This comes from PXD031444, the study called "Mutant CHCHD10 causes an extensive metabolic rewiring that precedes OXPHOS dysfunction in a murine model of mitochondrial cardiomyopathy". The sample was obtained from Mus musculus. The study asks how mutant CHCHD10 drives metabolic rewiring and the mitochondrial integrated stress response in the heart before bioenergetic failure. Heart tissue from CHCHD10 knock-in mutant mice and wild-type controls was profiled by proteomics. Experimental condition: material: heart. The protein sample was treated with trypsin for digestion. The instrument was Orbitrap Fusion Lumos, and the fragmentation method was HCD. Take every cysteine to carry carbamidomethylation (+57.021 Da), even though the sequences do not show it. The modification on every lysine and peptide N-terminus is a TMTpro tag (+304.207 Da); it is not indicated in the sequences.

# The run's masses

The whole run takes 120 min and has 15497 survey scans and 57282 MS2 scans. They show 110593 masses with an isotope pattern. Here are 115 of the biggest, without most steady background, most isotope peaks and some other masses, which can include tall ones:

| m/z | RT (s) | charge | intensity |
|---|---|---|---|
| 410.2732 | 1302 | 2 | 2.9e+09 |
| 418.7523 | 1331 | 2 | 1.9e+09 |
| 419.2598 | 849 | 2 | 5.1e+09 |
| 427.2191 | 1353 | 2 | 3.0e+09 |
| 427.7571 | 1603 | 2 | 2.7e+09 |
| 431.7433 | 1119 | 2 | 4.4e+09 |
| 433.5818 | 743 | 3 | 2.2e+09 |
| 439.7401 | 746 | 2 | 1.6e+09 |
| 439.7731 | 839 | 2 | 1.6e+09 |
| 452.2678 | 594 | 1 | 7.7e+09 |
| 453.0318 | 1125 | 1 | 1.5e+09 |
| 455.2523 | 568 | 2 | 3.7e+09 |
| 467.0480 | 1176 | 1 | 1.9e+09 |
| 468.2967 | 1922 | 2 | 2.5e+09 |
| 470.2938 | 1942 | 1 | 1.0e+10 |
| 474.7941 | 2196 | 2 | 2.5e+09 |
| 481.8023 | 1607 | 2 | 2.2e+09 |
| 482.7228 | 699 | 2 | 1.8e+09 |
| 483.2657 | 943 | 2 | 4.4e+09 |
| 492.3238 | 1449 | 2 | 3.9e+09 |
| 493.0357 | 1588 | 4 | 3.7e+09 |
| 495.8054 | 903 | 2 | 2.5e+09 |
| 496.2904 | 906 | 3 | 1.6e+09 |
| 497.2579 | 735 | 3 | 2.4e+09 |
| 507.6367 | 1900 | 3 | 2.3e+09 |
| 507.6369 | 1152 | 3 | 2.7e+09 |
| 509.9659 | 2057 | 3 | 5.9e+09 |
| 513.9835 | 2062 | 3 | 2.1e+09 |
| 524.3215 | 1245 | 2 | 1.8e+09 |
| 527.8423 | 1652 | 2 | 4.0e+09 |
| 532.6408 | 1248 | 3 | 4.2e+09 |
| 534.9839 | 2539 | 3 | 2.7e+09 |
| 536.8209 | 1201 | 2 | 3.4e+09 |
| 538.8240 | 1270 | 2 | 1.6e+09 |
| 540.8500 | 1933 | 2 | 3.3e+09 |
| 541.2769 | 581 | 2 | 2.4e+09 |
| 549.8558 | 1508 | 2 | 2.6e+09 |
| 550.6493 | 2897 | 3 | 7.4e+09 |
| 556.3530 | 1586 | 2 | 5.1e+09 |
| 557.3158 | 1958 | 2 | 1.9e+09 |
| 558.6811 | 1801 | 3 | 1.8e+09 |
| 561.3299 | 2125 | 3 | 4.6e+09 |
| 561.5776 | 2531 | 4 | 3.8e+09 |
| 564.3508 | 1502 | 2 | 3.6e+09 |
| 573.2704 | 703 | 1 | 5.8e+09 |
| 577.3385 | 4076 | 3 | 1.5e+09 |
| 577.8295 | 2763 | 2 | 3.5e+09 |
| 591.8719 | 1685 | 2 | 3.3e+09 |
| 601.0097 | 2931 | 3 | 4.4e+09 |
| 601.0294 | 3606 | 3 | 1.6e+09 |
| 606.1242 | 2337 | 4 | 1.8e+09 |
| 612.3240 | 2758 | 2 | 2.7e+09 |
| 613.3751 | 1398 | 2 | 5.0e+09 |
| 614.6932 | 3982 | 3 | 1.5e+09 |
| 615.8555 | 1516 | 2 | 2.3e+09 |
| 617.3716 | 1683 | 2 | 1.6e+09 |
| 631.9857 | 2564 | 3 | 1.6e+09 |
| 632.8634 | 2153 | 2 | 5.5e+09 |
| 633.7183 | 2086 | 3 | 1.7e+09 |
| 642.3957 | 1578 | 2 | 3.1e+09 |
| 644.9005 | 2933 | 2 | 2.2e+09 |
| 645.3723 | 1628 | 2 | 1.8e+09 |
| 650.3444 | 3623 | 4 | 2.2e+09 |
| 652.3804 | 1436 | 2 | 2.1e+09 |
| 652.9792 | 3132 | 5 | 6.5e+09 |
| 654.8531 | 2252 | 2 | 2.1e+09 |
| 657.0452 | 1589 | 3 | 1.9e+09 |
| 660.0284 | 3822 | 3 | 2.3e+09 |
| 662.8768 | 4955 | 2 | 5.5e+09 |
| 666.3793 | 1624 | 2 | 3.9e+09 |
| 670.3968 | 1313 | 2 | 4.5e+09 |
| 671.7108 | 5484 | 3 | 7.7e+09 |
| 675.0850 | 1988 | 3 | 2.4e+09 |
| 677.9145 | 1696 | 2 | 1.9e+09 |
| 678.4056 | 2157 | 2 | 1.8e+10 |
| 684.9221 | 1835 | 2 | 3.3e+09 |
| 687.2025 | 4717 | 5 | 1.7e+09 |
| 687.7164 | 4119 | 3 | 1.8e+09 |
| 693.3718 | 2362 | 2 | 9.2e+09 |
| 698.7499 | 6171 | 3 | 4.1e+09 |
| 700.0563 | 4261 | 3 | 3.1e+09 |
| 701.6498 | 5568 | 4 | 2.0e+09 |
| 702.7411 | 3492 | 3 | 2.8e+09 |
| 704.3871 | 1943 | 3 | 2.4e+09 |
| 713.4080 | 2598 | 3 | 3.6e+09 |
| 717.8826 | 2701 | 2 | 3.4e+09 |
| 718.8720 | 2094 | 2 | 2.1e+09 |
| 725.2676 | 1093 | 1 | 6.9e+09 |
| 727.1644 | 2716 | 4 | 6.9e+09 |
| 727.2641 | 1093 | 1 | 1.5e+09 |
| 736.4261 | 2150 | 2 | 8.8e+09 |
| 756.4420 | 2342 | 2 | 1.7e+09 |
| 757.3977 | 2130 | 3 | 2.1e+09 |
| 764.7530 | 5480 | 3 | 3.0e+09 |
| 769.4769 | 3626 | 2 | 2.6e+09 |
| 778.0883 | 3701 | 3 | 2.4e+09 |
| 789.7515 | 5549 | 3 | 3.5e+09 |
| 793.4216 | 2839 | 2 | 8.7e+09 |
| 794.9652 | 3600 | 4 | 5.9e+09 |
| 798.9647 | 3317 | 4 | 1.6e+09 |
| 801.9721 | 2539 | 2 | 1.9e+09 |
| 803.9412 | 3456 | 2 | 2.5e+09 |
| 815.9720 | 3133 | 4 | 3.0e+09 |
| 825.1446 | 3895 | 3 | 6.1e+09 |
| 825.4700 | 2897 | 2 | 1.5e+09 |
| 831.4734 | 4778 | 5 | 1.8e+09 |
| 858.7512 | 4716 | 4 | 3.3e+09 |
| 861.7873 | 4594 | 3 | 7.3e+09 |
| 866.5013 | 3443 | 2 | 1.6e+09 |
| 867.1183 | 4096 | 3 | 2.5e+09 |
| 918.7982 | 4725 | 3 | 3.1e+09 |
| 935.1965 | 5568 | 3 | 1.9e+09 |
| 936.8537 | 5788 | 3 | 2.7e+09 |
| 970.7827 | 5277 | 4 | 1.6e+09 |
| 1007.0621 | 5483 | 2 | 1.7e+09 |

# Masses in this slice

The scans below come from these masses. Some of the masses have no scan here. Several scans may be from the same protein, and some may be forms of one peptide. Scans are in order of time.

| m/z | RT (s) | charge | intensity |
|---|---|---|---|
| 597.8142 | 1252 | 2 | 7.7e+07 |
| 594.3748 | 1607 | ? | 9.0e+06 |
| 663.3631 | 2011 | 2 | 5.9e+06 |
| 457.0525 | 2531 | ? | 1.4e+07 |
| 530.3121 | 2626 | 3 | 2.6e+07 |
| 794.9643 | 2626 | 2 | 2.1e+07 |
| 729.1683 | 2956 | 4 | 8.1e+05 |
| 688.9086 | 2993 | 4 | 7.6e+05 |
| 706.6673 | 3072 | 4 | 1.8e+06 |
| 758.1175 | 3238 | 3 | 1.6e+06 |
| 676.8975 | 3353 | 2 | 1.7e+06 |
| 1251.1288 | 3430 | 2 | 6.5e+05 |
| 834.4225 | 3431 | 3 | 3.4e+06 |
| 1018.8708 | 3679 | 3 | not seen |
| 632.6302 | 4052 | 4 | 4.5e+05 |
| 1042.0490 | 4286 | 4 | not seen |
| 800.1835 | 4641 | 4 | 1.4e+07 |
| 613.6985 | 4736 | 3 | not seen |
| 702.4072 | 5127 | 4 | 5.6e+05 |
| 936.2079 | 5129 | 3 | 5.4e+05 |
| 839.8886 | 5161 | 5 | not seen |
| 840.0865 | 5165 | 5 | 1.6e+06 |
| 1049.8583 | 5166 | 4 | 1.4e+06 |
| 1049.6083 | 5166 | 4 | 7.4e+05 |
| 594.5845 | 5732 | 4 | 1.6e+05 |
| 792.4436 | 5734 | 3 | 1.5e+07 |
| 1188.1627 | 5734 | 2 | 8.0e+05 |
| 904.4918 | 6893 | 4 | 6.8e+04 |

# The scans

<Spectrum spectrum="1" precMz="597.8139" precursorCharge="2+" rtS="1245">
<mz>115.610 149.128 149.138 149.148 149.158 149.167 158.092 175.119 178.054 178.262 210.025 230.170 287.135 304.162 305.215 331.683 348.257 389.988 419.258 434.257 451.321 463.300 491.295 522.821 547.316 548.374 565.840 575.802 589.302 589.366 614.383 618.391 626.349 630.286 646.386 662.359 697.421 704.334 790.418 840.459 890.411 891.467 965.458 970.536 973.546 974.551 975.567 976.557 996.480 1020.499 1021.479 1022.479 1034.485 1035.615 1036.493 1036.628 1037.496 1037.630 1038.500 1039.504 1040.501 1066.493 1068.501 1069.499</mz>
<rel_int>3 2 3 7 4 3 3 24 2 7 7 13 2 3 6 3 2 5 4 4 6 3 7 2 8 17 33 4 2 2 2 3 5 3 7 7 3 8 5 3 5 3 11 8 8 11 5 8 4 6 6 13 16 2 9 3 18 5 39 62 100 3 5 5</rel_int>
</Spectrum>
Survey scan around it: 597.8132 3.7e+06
Annotation:
y(1)-NH3: 158.092
y(1): 175.119
y(2)-NH3: 287.135
y(2): 304.162
tag ion: 305.215
a(1): 463.300
b(1): 491.295
parent-NH3++: 589.302
y(5)-NH3: 630.286
b(3): 662.359
y(6): 704.334
b(4): 790.418
b(5): 891.467
Shortlist:
#1 WGNQTER (0.90)
From: NADH-ubiquinone oxidoreductase chain 4 (Mtnd4, P03911)

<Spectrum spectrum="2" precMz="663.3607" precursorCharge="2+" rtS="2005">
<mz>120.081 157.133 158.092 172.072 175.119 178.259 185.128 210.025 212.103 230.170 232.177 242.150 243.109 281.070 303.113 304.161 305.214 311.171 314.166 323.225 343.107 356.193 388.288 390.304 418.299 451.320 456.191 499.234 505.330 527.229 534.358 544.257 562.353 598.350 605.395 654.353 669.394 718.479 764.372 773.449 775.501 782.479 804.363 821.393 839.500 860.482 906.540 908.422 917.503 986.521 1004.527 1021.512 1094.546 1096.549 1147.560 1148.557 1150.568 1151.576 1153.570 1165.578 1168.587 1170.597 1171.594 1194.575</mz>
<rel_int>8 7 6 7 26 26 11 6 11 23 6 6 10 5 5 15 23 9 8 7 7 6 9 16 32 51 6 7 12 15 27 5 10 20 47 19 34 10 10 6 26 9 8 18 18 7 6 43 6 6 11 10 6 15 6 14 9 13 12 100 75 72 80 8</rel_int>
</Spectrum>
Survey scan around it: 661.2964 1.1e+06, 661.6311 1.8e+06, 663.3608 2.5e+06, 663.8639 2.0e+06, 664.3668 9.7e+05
Annotation:
imm(F): 120.081
y(1)-NH3: 158.092
y(1): 175.119
GPG internal: 212.103
tag ion: 305.214
a(1): 390.304
b(1): 418.299
b(2): 505.330
a(3): 534.358
b(3): 562.353
parent-H2O++: 654.353
y(8): 764.372
b(6): 773.449
y(9)-NH3: 804.363
y(9): 821.393
b(7): 860.482
y(10): 908.422
b(8): 917.503
b(9)-H2O: 986.521
b(9): 1004.527
Shortlist:
#1 LSGPGGSGSFR (0.99)
From: Alpha-internexin (Ina, P46660)

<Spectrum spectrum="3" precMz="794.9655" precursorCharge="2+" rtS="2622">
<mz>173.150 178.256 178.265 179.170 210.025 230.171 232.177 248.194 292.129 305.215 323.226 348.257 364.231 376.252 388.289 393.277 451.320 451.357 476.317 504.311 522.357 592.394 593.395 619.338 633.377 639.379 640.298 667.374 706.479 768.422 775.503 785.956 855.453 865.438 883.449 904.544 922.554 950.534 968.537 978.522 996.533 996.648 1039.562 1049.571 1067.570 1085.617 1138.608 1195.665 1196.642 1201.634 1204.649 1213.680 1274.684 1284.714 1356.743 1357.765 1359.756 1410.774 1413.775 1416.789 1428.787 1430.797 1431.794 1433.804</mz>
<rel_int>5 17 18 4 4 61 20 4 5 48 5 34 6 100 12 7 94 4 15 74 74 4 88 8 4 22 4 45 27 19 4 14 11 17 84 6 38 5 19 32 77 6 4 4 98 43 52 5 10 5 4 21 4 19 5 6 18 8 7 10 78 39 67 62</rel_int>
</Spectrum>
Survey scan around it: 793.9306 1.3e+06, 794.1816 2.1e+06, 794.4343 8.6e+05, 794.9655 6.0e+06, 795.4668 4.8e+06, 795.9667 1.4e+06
Annotation:
QY internal: 292.129
tag ion: 305.215
a(1): 348.257
b(1): 376.252
y(1): 451.320
a(2): 476.317
b(2): 504.311
y(2): 522.357
y(3): 593.395
a(3): 639.379
b(3): 667.374
y(4): 706.479
y(5)-H2O: 775.503
parent-H2O++: 785.956
a(5): 855.453
b(5)-H2O: 865.438
b(5): 883.449
y(6)-H2O: 904.544
y(6): 922.554
a(6): 968.537
b(6)-H2O: 978.522
b(6): 996.533
b(7): 1067.570
y(7): 1085.617
b(8): 1138.608
y(8)-H2O: 1195.665
y(8)-NH3: 1196.642
y(8): 1213.680
Shortlist:
#1 AQYESLAAK (0.99)
From: Alpha-internexin (Ina, P46660)

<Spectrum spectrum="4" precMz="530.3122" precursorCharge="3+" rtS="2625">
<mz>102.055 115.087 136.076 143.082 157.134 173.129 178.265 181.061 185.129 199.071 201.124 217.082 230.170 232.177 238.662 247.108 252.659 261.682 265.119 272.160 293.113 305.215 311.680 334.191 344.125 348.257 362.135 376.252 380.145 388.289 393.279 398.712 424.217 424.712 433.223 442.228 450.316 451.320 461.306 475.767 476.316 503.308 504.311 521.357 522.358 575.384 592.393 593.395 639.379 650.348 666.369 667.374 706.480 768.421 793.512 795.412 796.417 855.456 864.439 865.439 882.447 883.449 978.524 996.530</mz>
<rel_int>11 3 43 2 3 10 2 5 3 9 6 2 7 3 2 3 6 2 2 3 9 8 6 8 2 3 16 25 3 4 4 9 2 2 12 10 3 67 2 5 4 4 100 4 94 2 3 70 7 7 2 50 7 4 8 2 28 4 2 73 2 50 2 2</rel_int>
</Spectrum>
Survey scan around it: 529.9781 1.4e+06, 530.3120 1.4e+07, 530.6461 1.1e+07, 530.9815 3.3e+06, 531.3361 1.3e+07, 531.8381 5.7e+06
The same neutral mass as scan 3, at another charge and at about the same time. Shared peaks include that scan's b(2), b(3), b(5), b(6), y(1), y(2), y(3) and y(4).
Annotation:
imm(E): 102.055
AA-CO internal: 115.087
imm(Y): 136.076
AA internal: 143.082
LA-CO internal: 157.134
SL-CO internal: 173.129
LA internal: 185.129
ES-H2O internal: 199.071
SL internal: 201.124
ES internal: 217.082
y(2)++: 261.682
YE-CO internal: 265.119
SLA internal: 272.160
YE internal: 293.113
tag ion: 305.215
a(1): 348.257
YES-H2O internal: 362.135
b(1): 376.252
YES internal: 380.145
y(1): 451.320
a(2): 476.316
b(2): 504.311
y(2): 522.358
y(3)-H2O: 575.384
y(3): 593.395
a(3): 639.379
b(3)-NH3: 650.348
b(3): 667.374
y(4): 706.480
a(4): 768.421
y(5): 793.512
b(4): 796.417
a(5): 855.456
b(5)-H2O: 865.439
b(5): 883.449
b(6)-H2O: 978.524
b(6): 996.530
Shortlist:
#1 AQYESLAAK (0.99)
From: Alpha-internexin (Ina, P46660)

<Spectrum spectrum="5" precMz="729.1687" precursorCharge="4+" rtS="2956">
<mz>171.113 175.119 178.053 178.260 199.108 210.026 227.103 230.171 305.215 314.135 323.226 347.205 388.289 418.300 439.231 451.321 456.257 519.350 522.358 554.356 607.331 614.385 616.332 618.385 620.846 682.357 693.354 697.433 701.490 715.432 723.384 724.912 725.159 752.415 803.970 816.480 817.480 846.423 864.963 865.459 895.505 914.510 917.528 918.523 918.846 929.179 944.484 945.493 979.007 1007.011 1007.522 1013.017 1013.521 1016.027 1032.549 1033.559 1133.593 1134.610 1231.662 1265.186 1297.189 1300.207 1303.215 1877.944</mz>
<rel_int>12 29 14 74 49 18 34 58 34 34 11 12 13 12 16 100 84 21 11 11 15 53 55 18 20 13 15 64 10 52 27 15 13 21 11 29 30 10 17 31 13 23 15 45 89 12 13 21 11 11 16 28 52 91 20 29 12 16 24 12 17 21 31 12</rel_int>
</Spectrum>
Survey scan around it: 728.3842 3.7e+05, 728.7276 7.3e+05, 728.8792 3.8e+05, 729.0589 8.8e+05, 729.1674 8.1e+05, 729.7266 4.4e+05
Annotation:
y(1): 175.119
tag ion: 305.215
y(3): 347.205
b(1): 418.300
b(4)++: 554.356
b(5)++: 618.385
parent-NH3++++: 724.912
parent-NH3++++ iso1: 725.159
b(8)++: 803.970
Shortlist:
#1 LKEQQLEEAAKEQEATR (0.90)
From: Nuclear mitotic apparatus protein 1 (Numa1, E9Q7G0)

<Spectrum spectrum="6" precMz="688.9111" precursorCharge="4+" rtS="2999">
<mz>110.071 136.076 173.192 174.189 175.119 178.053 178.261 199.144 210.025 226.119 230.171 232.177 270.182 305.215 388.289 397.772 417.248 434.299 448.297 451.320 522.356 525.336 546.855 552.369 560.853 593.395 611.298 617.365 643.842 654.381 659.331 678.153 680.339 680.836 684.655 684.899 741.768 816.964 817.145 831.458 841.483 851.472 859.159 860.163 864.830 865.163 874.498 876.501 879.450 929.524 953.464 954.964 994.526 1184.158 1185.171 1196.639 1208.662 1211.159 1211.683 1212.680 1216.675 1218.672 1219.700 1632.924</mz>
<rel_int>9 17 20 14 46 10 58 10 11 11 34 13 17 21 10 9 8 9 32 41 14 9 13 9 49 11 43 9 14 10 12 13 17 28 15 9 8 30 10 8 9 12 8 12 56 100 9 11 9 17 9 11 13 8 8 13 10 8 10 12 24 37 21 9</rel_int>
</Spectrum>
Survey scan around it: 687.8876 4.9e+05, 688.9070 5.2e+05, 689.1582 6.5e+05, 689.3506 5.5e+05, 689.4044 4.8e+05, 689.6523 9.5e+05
Annotation:
y(1): 175.119
tag ion: 305.215
b(2)++: 397.772
y(3): 417.248
b(3)++: 448.297
y(6)++: 525.336
b(5)++: 560.853
y(5): 617.365
y(8)++: 654.381
parent-NH3++++: 684.655
b(12)+++: 741.768
y(11)++: 816.964
b(15)+++: 860.163
y(13)++: 929.524
y(11): 1632.924
Shortlist:
#1 GKTPQPVEEEKSILER (0.90)
From: Small integral membrane protein 12 (Smim12, Q78RX3)

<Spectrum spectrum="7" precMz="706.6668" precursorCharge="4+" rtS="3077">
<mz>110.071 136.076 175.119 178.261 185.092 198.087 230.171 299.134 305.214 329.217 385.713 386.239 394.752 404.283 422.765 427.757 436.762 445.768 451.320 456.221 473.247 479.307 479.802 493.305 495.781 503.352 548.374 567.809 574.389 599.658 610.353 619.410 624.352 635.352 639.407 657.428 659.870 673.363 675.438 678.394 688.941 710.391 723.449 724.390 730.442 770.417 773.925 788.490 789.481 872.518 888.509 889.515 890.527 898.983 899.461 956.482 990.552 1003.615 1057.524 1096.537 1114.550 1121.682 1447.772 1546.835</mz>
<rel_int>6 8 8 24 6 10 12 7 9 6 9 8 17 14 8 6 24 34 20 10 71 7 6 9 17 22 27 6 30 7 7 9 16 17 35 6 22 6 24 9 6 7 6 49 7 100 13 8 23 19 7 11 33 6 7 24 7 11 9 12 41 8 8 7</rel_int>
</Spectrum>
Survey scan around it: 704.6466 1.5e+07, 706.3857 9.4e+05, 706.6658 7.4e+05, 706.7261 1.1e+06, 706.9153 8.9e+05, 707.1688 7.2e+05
Annotation:
tag ion: 305.214
b(4)-NH3++: 386.239
b(4)++: 394.752
y(1): 451.320
b(6)++: 495.781
y(2): 548.374
b(8)++: 567.809
y(3): 619.410
b(9)++: 624.352
y(6)++: 639.407
b(10)++: 659.870
y(7)++: 688.941
b(11)++: 724.390
y(4)-H2O: 730.442
b(12)++: 773.925
b(4): 788.490
b(6): 990.552
b(11): 1447.772
b(12): 1546.835
Shortlist:
#1 RLVDSDGSLAEVPKEAPK (0.99)
From: Metalloreductase STEAP3 (Steap3, Q8CI59)

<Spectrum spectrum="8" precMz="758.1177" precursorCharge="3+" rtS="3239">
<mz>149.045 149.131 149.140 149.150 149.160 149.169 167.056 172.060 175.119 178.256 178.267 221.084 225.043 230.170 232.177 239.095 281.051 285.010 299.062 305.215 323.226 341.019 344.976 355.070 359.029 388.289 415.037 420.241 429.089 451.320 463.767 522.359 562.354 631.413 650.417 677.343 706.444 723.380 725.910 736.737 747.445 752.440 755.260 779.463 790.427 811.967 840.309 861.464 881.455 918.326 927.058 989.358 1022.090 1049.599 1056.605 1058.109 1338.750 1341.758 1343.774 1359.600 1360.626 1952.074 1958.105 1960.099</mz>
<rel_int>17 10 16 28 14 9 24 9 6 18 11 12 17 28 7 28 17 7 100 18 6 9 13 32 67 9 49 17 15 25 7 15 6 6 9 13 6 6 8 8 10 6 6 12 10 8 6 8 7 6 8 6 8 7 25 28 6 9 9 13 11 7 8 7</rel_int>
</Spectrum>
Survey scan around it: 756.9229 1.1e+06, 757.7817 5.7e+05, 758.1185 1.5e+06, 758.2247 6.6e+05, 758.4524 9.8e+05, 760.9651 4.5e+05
Annotation:
tag ion: 305.215
b(1): 420.241
y(1): 451.320
y(2): 522.359
y(3): 650.417
b(3): 677.343
y(7)++: 706.444
b(8)++: 747.445
parent-NH3+++: 752.440
y(4): 779.463
b(4): 790.427
b(9)++: 811.967
b(5): 861.464
y(11)++: 927.058
Shortlist:
#1 DQELASLKEQAK (0.99)
From: Nuclear mitotic apparatus protein 1 (Numa1, E9Q7G0)

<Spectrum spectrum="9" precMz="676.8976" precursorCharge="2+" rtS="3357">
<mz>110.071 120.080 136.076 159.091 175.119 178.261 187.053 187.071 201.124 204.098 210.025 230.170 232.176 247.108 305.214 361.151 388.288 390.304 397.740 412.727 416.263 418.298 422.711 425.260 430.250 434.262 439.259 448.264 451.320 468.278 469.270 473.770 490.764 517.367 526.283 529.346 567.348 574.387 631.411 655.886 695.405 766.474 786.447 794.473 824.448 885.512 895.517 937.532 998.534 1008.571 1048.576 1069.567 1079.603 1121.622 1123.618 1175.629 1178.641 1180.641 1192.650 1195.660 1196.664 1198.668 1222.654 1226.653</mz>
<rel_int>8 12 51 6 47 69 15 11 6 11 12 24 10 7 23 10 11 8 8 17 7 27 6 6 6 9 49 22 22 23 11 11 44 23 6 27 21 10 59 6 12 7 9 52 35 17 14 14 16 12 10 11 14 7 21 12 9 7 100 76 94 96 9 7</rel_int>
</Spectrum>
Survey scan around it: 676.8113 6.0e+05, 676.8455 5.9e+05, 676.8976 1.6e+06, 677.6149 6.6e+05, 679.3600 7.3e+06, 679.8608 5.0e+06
Annotation:
imm(Y): 136.076
y(1): 175.119
tag ion: 305.214
y(4): 416.263
b(1): 468.278
y(5): 529.346
b(2): 567.348
b(3): 695.405
y(7): 786.447
b(4): 824.448
y(8): 885.512
b(5): 937.532
b(6): 1008.571
b(7): 1079.603
Shortlist:
#1 YVQELAAVR (0.99)
From: Nuclear mitotic apparatus protein 1 (Numa1, E9Q7G0)

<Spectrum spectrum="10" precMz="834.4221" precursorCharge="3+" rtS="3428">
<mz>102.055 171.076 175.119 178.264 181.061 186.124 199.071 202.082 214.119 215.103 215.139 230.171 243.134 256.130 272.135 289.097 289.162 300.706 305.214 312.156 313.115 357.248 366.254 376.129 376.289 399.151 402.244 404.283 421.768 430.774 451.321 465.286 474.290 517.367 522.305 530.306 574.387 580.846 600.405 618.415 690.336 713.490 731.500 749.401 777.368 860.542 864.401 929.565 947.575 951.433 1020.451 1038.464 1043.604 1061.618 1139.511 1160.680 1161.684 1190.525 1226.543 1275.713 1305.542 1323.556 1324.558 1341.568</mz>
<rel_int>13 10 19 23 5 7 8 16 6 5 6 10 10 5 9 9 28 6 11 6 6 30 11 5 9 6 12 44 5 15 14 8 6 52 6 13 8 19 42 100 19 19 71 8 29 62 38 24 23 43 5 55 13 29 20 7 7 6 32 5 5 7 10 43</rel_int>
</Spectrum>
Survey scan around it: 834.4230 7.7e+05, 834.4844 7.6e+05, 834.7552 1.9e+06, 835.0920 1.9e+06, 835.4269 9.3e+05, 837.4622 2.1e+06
Annotation:
imm(E): 102.055
y(1): 175.119
NV-CO internal: 186.124
SN internal: 202.082
NV internal: 214.119
VD internal: 215.103
LT internal: 215.139
LE internal: 243.134
y(2)-NH3: 272.135
CQ internal: 289.097
y(2): 289.162
tag ion: 305.214
SCQ internal: 376.129
a(1): 376.289
y(3): 402.244
b(1): 404.283
b(2): 517.367
y(4): 530.306
b(3)-H2O: 600.405
b(3): 618.415
y(5): 690.336
b(4)-H2O: 713.490
b(4): 731.500
y(6): 777.368
b(5): 860.542
y(7): 864.401
b(6)-H2O: 929.565
b(6): 947.575
y(8): 951.433
y(9)-H2O: 1020.451
y(9): 1038.464
b(7)-H2O: 1043.604
b(7): 1061.618
y(10): 1139.511
b(8): 1160.680
b(8) iso1: 1161.684
y(11): 1226.543
b(9): 1275.713
y(12)-H2O: 1323.556
y(12)-H2O iso1: 1324.558
y(12): 1341.568
Shortlist:
#1 VLTLESNVDSTSSSSCQINR (0.99)
From: Striatin (Strn, O55106)

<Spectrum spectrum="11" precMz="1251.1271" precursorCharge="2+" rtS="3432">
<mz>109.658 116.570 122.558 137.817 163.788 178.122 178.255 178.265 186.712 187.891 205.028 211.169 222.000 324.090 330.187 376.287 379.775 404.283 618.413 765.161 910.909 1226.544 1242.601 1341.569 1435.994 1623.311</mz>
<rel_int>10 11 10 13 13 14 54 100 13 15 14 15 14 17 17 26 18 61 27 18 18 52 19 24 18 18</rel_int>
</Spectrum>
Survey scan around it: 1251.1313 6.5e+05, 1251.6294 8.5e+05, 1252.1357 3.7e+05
Same neutral mass as scan 10, at another charge and at about the same time. Recurring here: scan 10's b(1), b(3), y(11) and y(12).
Annotation:
a(1): 376.287
b(1): 404.283
b(3): 618.413
y(11): 1226.544
parent-NH3++: 1242.601
y(12): 1341.569
Shortlist:
#1 VLTLESNVDSTSSSSCQINR (0.60)
From: Striatin (Strn, O55106), if the peptide is right

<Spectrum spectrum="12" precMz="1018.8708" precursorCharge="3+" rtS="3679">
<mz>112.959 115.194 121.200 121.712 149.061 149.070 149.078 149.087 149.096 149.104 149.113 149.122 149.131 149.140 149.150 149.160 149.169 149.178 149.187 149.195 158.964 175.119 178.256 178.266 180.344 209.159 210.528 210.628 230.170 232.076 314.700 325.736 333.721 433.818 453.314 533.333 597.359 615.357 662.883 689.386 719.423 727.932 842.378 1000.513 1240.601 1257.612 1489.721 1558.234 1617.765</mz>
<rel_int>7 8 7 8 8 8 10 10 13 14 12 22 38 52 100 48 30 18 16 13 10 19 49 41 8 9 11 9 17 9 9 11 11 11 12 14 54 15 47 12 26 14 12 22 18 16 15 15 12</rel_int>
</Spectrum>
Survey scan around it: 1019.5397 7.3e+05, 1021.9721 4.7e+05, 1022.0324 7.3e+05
Annotation:
y(1): 175.119
b(4)++: 533.333
b(5)++: 597.359
y(6): 615.357
b(6)++: 662.883
b(7)++: 719.423
y(9): 1000.513
y(11)-NH3: 1240.601
y(11): 1257.612
y(13): 1489.721
y(14): 1617.765
Shortlist:
#1 KEQAQMLQTMQEQEQAAQGLR (0.90)
From: Nuclear mitotic apparatus protein 1 (Numa1, E9Q7G0)

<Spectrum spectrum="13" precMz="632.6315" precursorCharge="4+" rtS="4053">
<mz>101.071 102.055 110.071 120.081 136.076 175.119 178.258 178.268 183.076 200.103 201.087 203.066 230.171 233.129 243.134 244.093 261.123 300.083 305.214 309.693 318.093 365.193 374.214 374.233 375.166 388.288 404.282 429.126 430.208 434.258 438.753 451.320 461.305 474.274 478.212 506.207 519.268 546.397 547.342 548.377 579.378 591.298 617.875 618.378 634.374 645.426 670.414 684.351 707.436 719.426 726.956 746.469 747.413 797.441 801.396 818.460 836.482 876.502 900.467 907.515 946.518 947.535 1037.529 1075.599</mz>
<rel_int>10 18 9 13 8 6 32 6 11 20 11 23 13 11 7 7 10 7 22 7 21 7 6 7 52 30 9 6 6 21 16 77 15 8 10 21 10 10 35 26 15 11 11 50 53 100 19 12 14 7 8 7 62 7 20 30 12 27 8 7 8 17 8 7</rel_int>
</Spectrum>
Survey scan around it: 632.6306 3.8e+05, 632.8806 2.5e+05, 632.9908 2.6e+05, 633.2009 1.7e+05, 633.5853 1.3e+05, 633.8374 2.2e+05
Annotation:
imm(Q): 101.071
imm(E): 102.055
tag ion: 305.214
b(1): 404.282
y(1): 451.320
y(2): 579.378
b(3): 634.374
y(6)++: 670.414
y(3): 707.436
y(7)++: 726.956
LKAE internal: 746.469
y(4)-H2O: 818.460
y(4): 836.482
b(5): 876.502
y(5): 907.515
b(6): 947.535
b(7): 1075.599
Shortlist:
#1 VTELEAQLKAEQQK (0.99)
From: Nuclear mitotic apparatus protein 1 (Numa1, E9Q7G0)

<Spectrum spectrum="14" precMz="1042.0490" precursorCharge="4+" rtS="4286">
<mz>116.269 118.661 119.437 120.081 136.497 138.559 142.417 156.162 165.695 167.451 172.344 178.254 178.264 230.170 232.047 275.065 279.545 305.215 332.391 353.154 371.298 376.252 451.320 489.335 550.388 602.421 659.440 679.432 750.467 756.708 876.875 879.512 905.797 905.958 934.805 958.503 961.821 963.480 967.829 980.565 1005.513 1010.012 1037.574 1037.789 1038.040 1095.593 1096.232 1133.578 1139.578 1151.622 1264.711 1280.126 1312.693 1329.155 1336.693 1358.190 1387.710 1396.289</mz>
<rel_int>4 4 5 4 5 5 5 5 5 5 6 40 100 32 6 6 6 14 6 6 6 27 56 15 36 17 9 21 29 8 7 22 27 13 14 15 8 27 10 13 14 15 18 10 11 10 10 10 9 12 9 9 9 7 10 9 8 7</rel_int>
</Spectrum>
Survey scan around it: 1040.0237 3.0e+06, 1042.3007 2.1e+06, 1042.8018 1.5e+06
Annotation:
imm(F): 120.081
tag ion: 305.215
b(1): 376.252
y(1): 451.320
b(2): 489.335
y(2): 550.388
b(3): 602.421
b(4): 659.440
y(3): 679.432
y(4): 750.467
y(5): 879.512
b(19)+++: 905.797
b(14)++: 905.958
b(20)+++: 934.805
b(15)++: 963.480
b(21)+++: 967.829
b(7): 980.565
b(22)+++: 1005.513
y(7): 1037.574
parent-NH3++++: 1037.789
parent-NH3++++ iso1: 1038.040
b(8): 1095.593
b(25)+++: 1096.232
y(8): 1151.622
y(9): 1264.711
b(19)++: 1358.190
Shortlist:
#1 ALLGFSSDVTDREDDKNQDSVINGTEAEVK (0.99)
From: Striatin (Strn, O55106)

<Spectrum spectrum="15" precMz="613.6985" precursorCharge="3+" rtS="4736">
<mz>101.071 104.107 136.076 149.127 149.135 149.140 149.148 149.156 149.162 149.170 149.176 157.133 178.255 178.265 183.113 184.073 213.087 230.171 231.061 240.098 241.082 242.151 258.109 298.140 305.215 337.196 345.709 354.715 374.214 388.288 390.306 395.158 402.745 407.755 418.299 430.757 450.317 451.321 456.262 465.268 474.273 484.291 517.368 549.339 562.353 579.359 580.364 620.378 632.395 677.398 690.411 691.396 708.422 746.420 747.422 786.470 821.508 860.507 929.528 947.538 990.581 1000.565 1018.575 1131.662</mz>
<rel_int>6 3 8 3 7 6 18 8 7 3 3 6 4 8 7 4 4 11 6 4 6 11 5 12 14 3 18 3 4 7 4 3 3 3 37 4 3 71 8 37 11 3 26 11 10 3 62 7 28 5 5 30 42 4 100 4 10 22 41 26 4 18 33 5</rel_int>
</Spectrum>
Annotation:
imm(Q): 101.071
DD internal: 231.061
QE-H2O internal: 240.098
LQ internal: 242.151
QE internal: 258.109
tag ion: 305.215
y(3)-H2O++: 345.709
y(3)++: 354.715
a(1): 390.306
y(4)-NH3++: 402.745
b(1): 418.299
y(1): 451.321
b(2): 517.368
y(2)-H2O: 562.353
y(2): 580.364
b(3): 632.395
y(3)-H2O: 690.411
y(3)-NH3: 691.396
y(3): 708.422
b(4): 747.422
y(4): 821.508
b(5): 860.507
b(6)-H2O: 929.528
b(6): 947.538
a(7): 990.581
b(7)-H2O: 1000.565
b(7): 1018.575
b(8): 1131.662
Shortlist:
#1 LVDDLSALQEK (0.99)
From: Nuclear mitotic apparatus protein 1 (Numa1, E9Q7G0)

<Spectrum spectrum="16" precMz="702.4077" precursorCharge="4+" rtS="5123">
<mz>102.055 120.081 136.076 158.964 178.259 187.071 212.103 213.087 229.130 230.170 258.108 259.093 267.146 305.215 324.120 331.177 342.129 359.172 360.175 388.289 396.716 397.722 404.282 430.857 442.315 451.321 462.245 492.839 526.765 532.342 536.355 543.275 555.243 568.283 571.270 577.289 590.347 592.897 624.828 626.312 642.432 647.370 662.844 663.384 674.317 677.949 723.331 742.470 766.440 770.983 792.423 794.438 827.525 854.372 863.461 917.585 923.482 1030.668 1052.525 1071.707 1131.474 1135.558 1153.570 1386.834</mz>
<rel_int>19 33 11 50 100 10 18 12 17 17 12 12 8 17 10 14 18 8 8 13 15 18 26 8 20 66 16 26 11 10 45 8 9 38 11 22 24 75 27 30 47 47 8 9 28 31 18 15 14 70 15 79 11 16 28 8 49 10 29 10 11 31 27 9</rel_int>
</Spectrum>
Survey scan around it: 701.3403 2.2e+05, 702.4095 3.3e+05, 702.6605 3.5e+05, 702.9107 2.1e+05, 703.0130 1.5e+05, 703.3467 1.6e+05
Annotation:
imm(E): 102.055
imm(F): 120.081
GE internal: 187.071
GEA internal: 258.108
EE internal: 259.093
tag ion: 305.215
b(1): 404.282
y(2)++: 442.315
y(1): 451.321
y(3)++: 492.839
y(4)++: 536.355
b(3): 590.347
y(5)++: 592.897
y(6)++: 642.432
b(4): 647.370
y(7)++: 677.949
y(8)++: 742.470
a(5): 766.440
y(9)++: 770.983
b(5): 794.438
y(10)++: 827.525
b(6): 923.482
b(7): 1052.525
y(4): 1071.707
b(8)-H2O: 1135.558
b(8): 1153.570
Shortlist:
#1 VGEGFEETLGEAVISTKK (0.50)
#2 VGEGFEETLGEAVLSTKK (0.50)
From: Alpha-internexin (Ina, P46660)

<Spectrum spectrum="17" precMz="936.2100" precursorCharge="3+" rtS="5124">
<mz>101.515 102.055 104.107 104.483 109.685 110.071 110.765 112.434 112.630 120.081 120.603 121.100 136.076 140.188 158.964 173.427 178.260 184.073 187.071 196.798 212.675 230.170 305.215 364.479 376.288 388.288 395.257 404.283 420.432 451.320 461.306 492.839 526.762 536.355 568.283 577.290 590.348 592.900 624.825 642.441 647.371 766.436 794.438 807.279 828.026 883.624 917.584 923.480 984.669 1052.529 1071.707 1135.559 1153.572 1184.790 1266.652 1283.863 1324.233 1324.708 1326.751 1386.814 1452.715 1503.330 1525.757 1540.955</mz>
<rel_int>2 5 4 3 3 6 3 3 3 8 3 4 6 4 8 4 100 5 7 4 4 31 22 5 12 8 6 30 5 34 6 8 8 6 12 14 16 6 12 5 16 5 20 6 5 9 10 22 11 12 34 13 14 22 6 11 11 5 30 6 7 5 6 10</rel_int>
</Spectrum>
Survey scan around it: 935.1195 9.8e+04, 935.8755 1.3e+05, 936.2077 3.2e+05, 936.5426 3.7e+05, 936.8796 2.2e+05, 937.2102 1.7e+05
Annotation:
imm(E): 102.055
imm(F): 120.081
GE internal: 187.071
tag ion: 305.215
a(1): 376.288
b(1): 404.283
y(1): 451.320
b(2): 461.306
y(3)++: 492.839
y(4)++: 536.355
b(3): 590.348
y(5)++: 592.900
y(6)++: 642.441
b(4): 647.371
b(5): 794.438
y(2): 883.624
b(6): 923.480
y(3): 984.669
b(7): 1052.529
y(4): 1071.707
b(8)-H2O: 1135.559
b(8): 1153.572
y(5): 1184.790
b(9): 1266.652
y(6): 1283.863
b(11): 1452.715
y(9): 1540.955
Shortlist:
#1 VGEGFEETLGEAVISTKK (0.50)
#2 VGEGFEETLGEAVLSTKK (0.50)
From: Alpha-internexin (Ina, P46660)

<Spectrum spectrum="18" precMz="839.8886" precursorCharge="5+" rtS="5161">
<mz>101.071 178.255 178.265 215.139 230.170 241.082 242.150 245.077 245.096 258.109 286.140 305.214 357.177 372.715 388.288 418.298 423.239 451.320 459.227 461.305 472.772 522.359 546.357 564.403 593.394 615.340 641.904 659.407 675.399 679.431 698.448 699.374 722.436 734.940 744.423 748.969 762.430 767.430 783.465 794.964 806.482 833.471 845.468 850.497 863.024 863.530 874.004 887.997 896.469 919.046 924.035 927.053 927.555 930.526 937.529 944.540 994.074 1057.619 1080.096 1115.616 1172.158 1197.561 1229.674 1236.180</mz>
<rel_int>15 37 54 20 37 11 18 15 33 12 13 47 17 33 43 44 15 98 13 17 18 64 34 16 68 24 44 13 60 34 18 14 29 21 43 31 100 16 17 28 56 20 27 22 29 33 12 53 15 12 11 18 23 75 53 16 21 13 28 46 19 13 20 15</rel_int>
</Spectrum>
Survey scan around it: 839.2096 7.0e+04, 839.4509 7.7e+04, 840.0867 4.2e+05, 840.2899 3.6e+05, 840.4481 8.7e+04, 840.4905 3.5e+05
Annotation:
imm(Q): 101.071
TL internal: 215.139
LQ internal: 242.150
QE internal: 258.109
GEV internal: 286.140
tag ion: 305.214
QLD internal: 357.177
b(1): 418.298
y(1): 451.320
y(2): 522.359
b(2): 546.357
y(3): 593.394
y(6)++: 641.904
PEK internal: 659.407
b(3): 675.399
y(7)++: 698.448
y(4): 722.436
b(4)-H2O: 744.423
y(8)++: 748.969
b(4): 762.430
b(9)++: 794.964
y(9)++: 806.482
y(5)-NH3: 833.471
PEKGE internal: 845.468
y(5): 850.497
y(10)++: 863.024
y(10)++ iso1: 863.530
b(11)++: 887.997
y(11)++: 927.053
y(11)++ iso1: 927.555
b(6): 930.526
b(12)++: 937.529
PEKGEV internal: 944.540
b(13)++: 994.074
b(15)++: 1080.096
b(16)++: 1115.616
b(17)++: 1172.158
b(18)++: 1236.180
Shortlist:
#1 LQESPAPEKGEVLGDALQLDTLKQEAAK (0.99)
From: Nuclear mitotic apparatus protein 1 (Numa1, E9Q7G0)

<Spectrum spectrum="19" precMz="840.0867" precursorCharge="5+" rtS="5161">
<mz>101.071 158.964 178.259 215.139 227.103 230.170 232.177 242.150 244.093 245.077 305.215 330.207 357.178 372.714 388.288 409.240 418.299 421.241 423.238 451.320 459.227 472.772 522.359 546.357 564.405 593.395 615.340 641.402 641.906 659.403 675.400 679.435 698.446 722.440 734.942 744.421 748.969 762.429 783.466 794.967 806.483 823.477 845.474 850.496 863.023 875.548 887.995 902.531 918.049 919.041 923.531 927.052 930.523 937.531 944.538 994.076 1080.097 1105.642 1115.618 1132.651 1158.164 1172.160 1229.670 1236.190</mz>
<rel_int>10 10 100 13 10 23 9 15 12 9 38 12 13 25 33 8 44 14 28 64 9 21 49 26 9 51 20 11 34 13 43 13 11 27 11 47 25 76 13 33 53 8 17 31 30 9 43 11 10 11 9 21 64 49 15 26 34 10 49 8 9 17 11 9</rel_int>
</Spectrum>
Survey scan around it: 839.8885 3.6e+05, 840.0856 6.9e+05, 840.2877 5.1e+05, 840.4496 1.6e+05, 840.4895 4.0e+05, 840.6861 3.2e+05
Annotation:
imm(Q): 101.071
TL internal: 215.139
PE internal: 227.103
LQ internal: 242.150
GDA internal: 244.093
tag ion: 305.215
QLD internal: 357.178
b(1): 418.299
y(1): 451.320
y(2): 522.359
b(2): 546.357
y(3): 593.395
y(6)++: 641.906
PEK internal: 659.403
b(3): 675.400
y(7)++: 698.446
y(4): 722.440
b(4)-H2O: 744.421
y(8)++: 748.969
b(4): 762.429
b(9)++: 794.967
y(9)++: 806.483
b(10)++: 823.477
PEKGE internal: 845.474
y(5): 850.496
y(10)++: 863.023
b(11)++: 887.995
a(6): 902.531
y(11)-H2O++: 918.049
y(11)++: 927.052
b(6): 930.523
b(12)++: 937.531
PEKGEV internal: 944.538
b(13)++: 994.076
b(15)++: 1080.097
b(16)++: 1115.618
b(17)++: 1172.160
b(18)++: 1236.190
Shortlist:
#1 LQESPAPEKGEVLGDALQLDTLKQEAAK isolated at M+1 (0.99)
From: Nuclear mitotic apparatus protein 1 (Numa1, E9Q7G0)

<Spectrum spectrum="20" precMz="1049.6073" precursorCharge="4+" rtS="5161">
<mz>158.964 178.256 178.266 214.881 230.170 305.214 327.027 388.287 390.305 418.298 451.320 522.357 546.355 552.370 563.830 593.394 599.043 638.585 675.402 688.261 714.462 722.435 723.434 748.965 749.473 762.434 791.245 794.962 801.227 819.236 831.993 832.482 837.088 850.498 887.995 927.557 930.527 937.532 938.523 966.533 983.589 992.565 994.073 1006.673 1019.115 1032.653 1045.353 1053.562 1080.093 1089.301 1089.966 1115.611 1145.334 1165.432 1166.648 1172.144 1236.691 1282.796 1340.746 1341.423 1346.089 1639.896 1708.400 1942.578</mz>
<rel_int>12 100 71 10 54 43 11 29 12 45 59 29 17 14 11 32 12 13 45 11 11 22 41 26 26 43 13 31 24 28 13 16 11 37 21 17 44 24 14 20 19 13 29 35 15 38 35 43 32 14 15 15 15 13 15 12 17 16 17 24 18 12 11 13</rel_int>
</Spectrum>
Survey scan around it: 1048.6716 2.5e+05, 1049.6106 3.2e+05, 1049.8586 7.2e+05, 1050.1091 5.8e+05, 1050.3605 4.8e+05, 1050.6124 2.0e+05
The same neutral mass as scan 18, in a different charge state and at about the same time. Shared peaks include that scan's b(16)++, b(17)++, y(1), y(2), y(3), y(4), y(5) and y(8)++.
Annotation:
tag ion: 305.214
a(1): 390.305
b(1): 418.298
y(1): 451.320
y(2): 522.357
b(2): 546.355
y(3): 593.394
b(3): 675.402
y(4): 722.435
y(8)++: 748.965
y(8)++ iso1: 749.473
b(4): 762.434
b(9)++: 794.962
y(5)-H2O: 832.482
y(5): 850.498
b(11)++: 887.995
b(6): 930.527
b(12)++: 937.532
y(12)++: 983.589
b(13)++: 994.073
y(13)++: 1019.115
parent-NH3++++: 1045.353
b(15)++: 1080.093
y(22)+++: 1089.301
b(16)++: 1115.611
y(24)+++: 1145.334
b(17)++: 1172.144
y(6): 1282.796
Shortlist:
#1 LQESPAPEKGEVLGDALQLDTLKQEAAK (0.99)
From: Nuclear mitotic apparatus protein 1 (Numa1, E9Q7G0)

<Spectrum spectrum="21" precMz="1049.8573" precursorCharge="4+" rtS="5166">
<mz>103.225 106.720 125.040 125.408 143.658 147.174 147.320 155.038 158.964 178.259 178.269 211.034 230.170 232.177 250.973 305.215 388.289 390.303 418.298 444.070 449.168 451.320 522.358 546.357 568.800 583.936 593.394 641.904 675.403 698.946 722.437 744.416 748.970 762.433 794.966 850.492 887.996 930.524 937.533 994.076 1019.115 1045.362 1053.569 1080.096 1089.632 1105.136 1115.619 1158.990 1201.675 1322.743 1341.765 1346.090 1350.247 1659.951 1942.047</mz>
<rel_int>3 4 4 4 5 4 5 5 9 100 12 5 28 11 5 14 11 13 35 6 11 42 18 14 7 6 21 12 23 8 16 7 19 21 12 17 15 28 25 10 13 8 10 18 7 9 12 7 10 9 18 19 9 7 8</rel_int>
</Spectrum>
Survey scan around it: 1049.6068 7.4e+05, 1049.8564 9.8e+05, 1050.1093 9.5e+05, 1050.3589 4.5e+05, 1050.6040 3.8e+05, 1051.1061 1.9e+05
Annotation:
tag ion: 305.215
a(1): 390.303
b(1): 418.298
y(1): 451.320
y(2): 522.358
b(2): 546.357
y(3): 593.394
y(6)++: 641.904
b(3): 675.403
y(4): 722.437
b(4)-H2O: 744.416
y(8)++: 748.970
b(4): 762.433
b(9)++: 794.966
y(5): 850.492
b(11)++: 887.996
b(6): 930.524
b(12)++: 937.533
b(13)++: 994.076
y(13)++: 1019.115
b(15)++: 1080.096
y(15)++: 1105.136
b(16)++: 1115.619
b(25)+++: 1201.675
b(20)++: 1350.247
y(23)-H2O++: 1659.951
Shortlist:
#1 LQESPAPEKGEVLGDALQLDTLKQEAAK isolated at M+1 (0.99)
From: Nuclear mitotic apparatus protein 1 (Numa1, E9Q7G0)

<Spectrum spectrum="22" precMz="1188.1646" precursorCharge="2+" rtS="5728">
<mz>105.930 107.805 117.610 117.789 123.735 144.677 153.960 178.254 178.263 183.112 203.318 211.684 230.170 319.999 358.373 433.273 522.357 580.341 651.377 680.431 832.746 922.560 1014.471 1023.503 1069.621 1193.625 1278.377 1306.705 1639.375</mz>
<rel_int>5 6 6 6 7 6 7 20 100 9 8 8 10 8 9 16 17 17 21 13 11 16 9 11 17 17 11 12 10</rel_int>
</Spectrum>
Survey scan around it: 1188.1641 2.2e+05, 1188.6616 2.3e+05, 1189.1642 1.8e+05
Annotation:
b(1): 433.273
y(2): 522.357
b(2): 580.341
b(3): 651.377
y(4): 680.431
y(6): 922.560
b(6): 1023.503
y(7): 1069.621
b(8): 1193.625
b(9): 1306.705
Shortlist:
#1 QFAEENGLLFLEASAK (0.99)
From: Ras-related protein Rab-14 (Rab14, Q50HX0)

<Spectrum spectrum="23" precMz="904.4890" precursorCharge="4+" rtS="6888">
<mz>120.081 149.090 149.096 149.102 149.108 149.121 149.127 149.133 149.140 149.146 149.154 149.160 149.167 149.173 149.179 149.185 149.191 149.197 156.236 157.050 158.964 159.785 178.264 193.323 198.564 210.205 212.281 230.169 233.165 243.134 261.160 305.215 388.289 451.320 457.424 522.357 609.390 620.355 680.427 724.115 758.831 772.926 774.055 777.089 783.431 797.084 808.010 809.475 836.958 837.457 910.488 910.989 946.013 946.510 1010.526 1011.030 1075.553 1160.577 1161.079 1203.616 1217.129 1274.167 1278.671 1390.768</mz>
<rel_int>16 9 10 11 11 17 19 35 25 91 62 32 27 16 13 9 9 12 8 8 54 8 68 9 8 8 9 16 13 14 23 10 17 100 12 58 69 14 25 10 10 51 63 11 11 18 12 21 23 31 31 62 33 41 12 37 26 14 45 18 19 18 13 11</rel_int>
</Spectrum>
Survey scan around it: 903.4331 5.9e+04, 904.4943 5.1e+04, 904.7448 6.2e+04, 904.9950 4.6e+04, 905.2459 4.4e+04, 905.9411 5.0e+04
Annotation:
imm(F): 120.081
tag ion: 305.215
y(1): 451.320
y(2): 522.357
y(3): 609.390
b(3): 620.355
y(4): 680.427
b(8)++: 772.926
b(4): 783.431
y(5): 809.475
b(9)++: 836.958
b(9)++ iso1: 837.457
b(10)++: 910.488
b(10)++ iso1: 910.989
b(11)++: 946.013
b(11)++ iso1: 946.510
b(12)++: 1010.526
b(15)++: 1160.577
b(16)++: 1217.129
Shortlist:
#1 DVTYEEAKQFAEENGLLFLEASAK (0.99)
From: Ras-related protein Rab-14 (Rab14, Q50HX0)

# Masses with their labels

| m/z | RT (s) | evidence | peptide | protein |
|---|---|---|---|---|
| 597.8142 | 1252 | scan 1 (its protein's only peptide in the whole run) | WGNQTER | Mtnd4 (rests on one peptide) |
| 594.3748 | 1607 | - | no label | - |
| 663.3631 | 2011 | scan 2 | LSGPGGSGSFR | Ina |
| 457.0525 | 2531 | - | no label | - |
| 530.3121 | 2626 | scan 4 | AQYESLAAK | Ina |
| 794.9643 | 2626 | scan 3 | AQYESLAAK | Ina |
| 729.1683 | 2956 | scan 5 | LKEQQLEEAAKEQEATR | Numa1 |
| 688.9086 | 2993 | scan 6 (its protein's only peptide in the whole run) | GKTPQPVEEEKSILER | Smim12 (rests on one peptide) |
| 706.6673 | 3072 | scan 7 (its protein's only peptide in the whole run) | RLVDSDGSLAEVPKEAPK | Steap3 (rests on one peptide) |
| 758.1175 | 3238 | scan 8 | DQELASLKEQAK | Numa1 |
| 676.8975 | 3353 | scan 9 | YVQELAAVR | Numa1 |
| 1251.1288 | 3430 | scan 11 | VLTLESNVDSTSSSSCQINR (uncertain) | Strn, if the peptide is right |
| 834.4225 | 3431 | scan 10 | VLTLESNVDSTSSSSCQINR | Strn |
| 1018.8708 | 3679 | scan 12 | KEQAQMLQTMQEQEQAAQGLR | Numa1 |
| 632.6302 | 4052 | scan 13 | VTELEAQLKAEQQK | Numa1 |
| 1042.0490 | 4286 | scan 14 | ALLGFSSDVTDREDDKNQDSVINGTEAEVK | Strn |
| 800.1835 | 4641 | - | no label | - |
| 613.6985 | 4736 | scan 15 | LVDDLSALQEK | Numa1 |
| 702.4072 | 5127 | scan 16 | VGEGFEETLGEAVISTKK (I or L uncertain) | Ina |
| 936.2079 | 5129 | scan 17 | VGEGFEETLGEAVISTKK (I or L uncertain) | Ina |
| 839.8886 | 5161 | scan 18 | LQESPAPEKGEVLGDALQLDTLKQEAAK | Numa1 |
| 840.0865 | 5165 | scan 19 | LQESPAPEKGEVLGDALQLDTLKQEAAK isolated at M+1 | Numa1 |
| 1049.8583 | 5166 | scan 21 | LQESPAPEKGEVLGDALQLDTLKQEAAK isolated at M+1 | Numa1 |
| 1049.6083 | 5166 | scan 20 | LQESPAPEKGEVLGDALQLDTLKQEAAK | Numa1 |
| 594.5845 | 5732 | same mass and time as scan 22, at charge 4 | QFAEENGLLFLEASAK | Rab14 |
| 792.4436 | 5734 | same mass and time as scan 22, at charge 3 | QFAEENGLLFLEASAK | Rab14 |
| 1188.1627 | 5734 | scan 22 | QFAEENGLLFLEASAK | Rab14 |
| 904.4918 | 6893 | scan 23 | DVTYEEAKQFAEENGLLFLEASAK | Rab14 |

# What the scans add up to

- Scans 2, 3, 4, 16 and 17: 3 peptides of Alpha-internexin (Ina, P46660). These scans cover residues 29-39, 270-278 and 468-485 of its 501 residues.
- Scans 5, 8, 9, 12, 13, 15, 18, 19, 20 and 21: 7 peptides of Nuclear mitotic apparatus protein 1 (Numa1, E9Q7G0). These scans cover residues 395-422, 512-544, 556-572, 667-680, 885-895 and 1472-1480 of its 2094 residues.
- Scans 10 and 14: 2 peptides of Striatin (Strn, O55106). These scans cover residues 185-214 and 650-669 of its 780 residues. Scan 11 may belong here too.
- Scans 22 and 23: 2 peptides of Ras-related protein Rab-14 (Rab14, Q50HX0). These scans cover residues 133-156 of its 215 residues.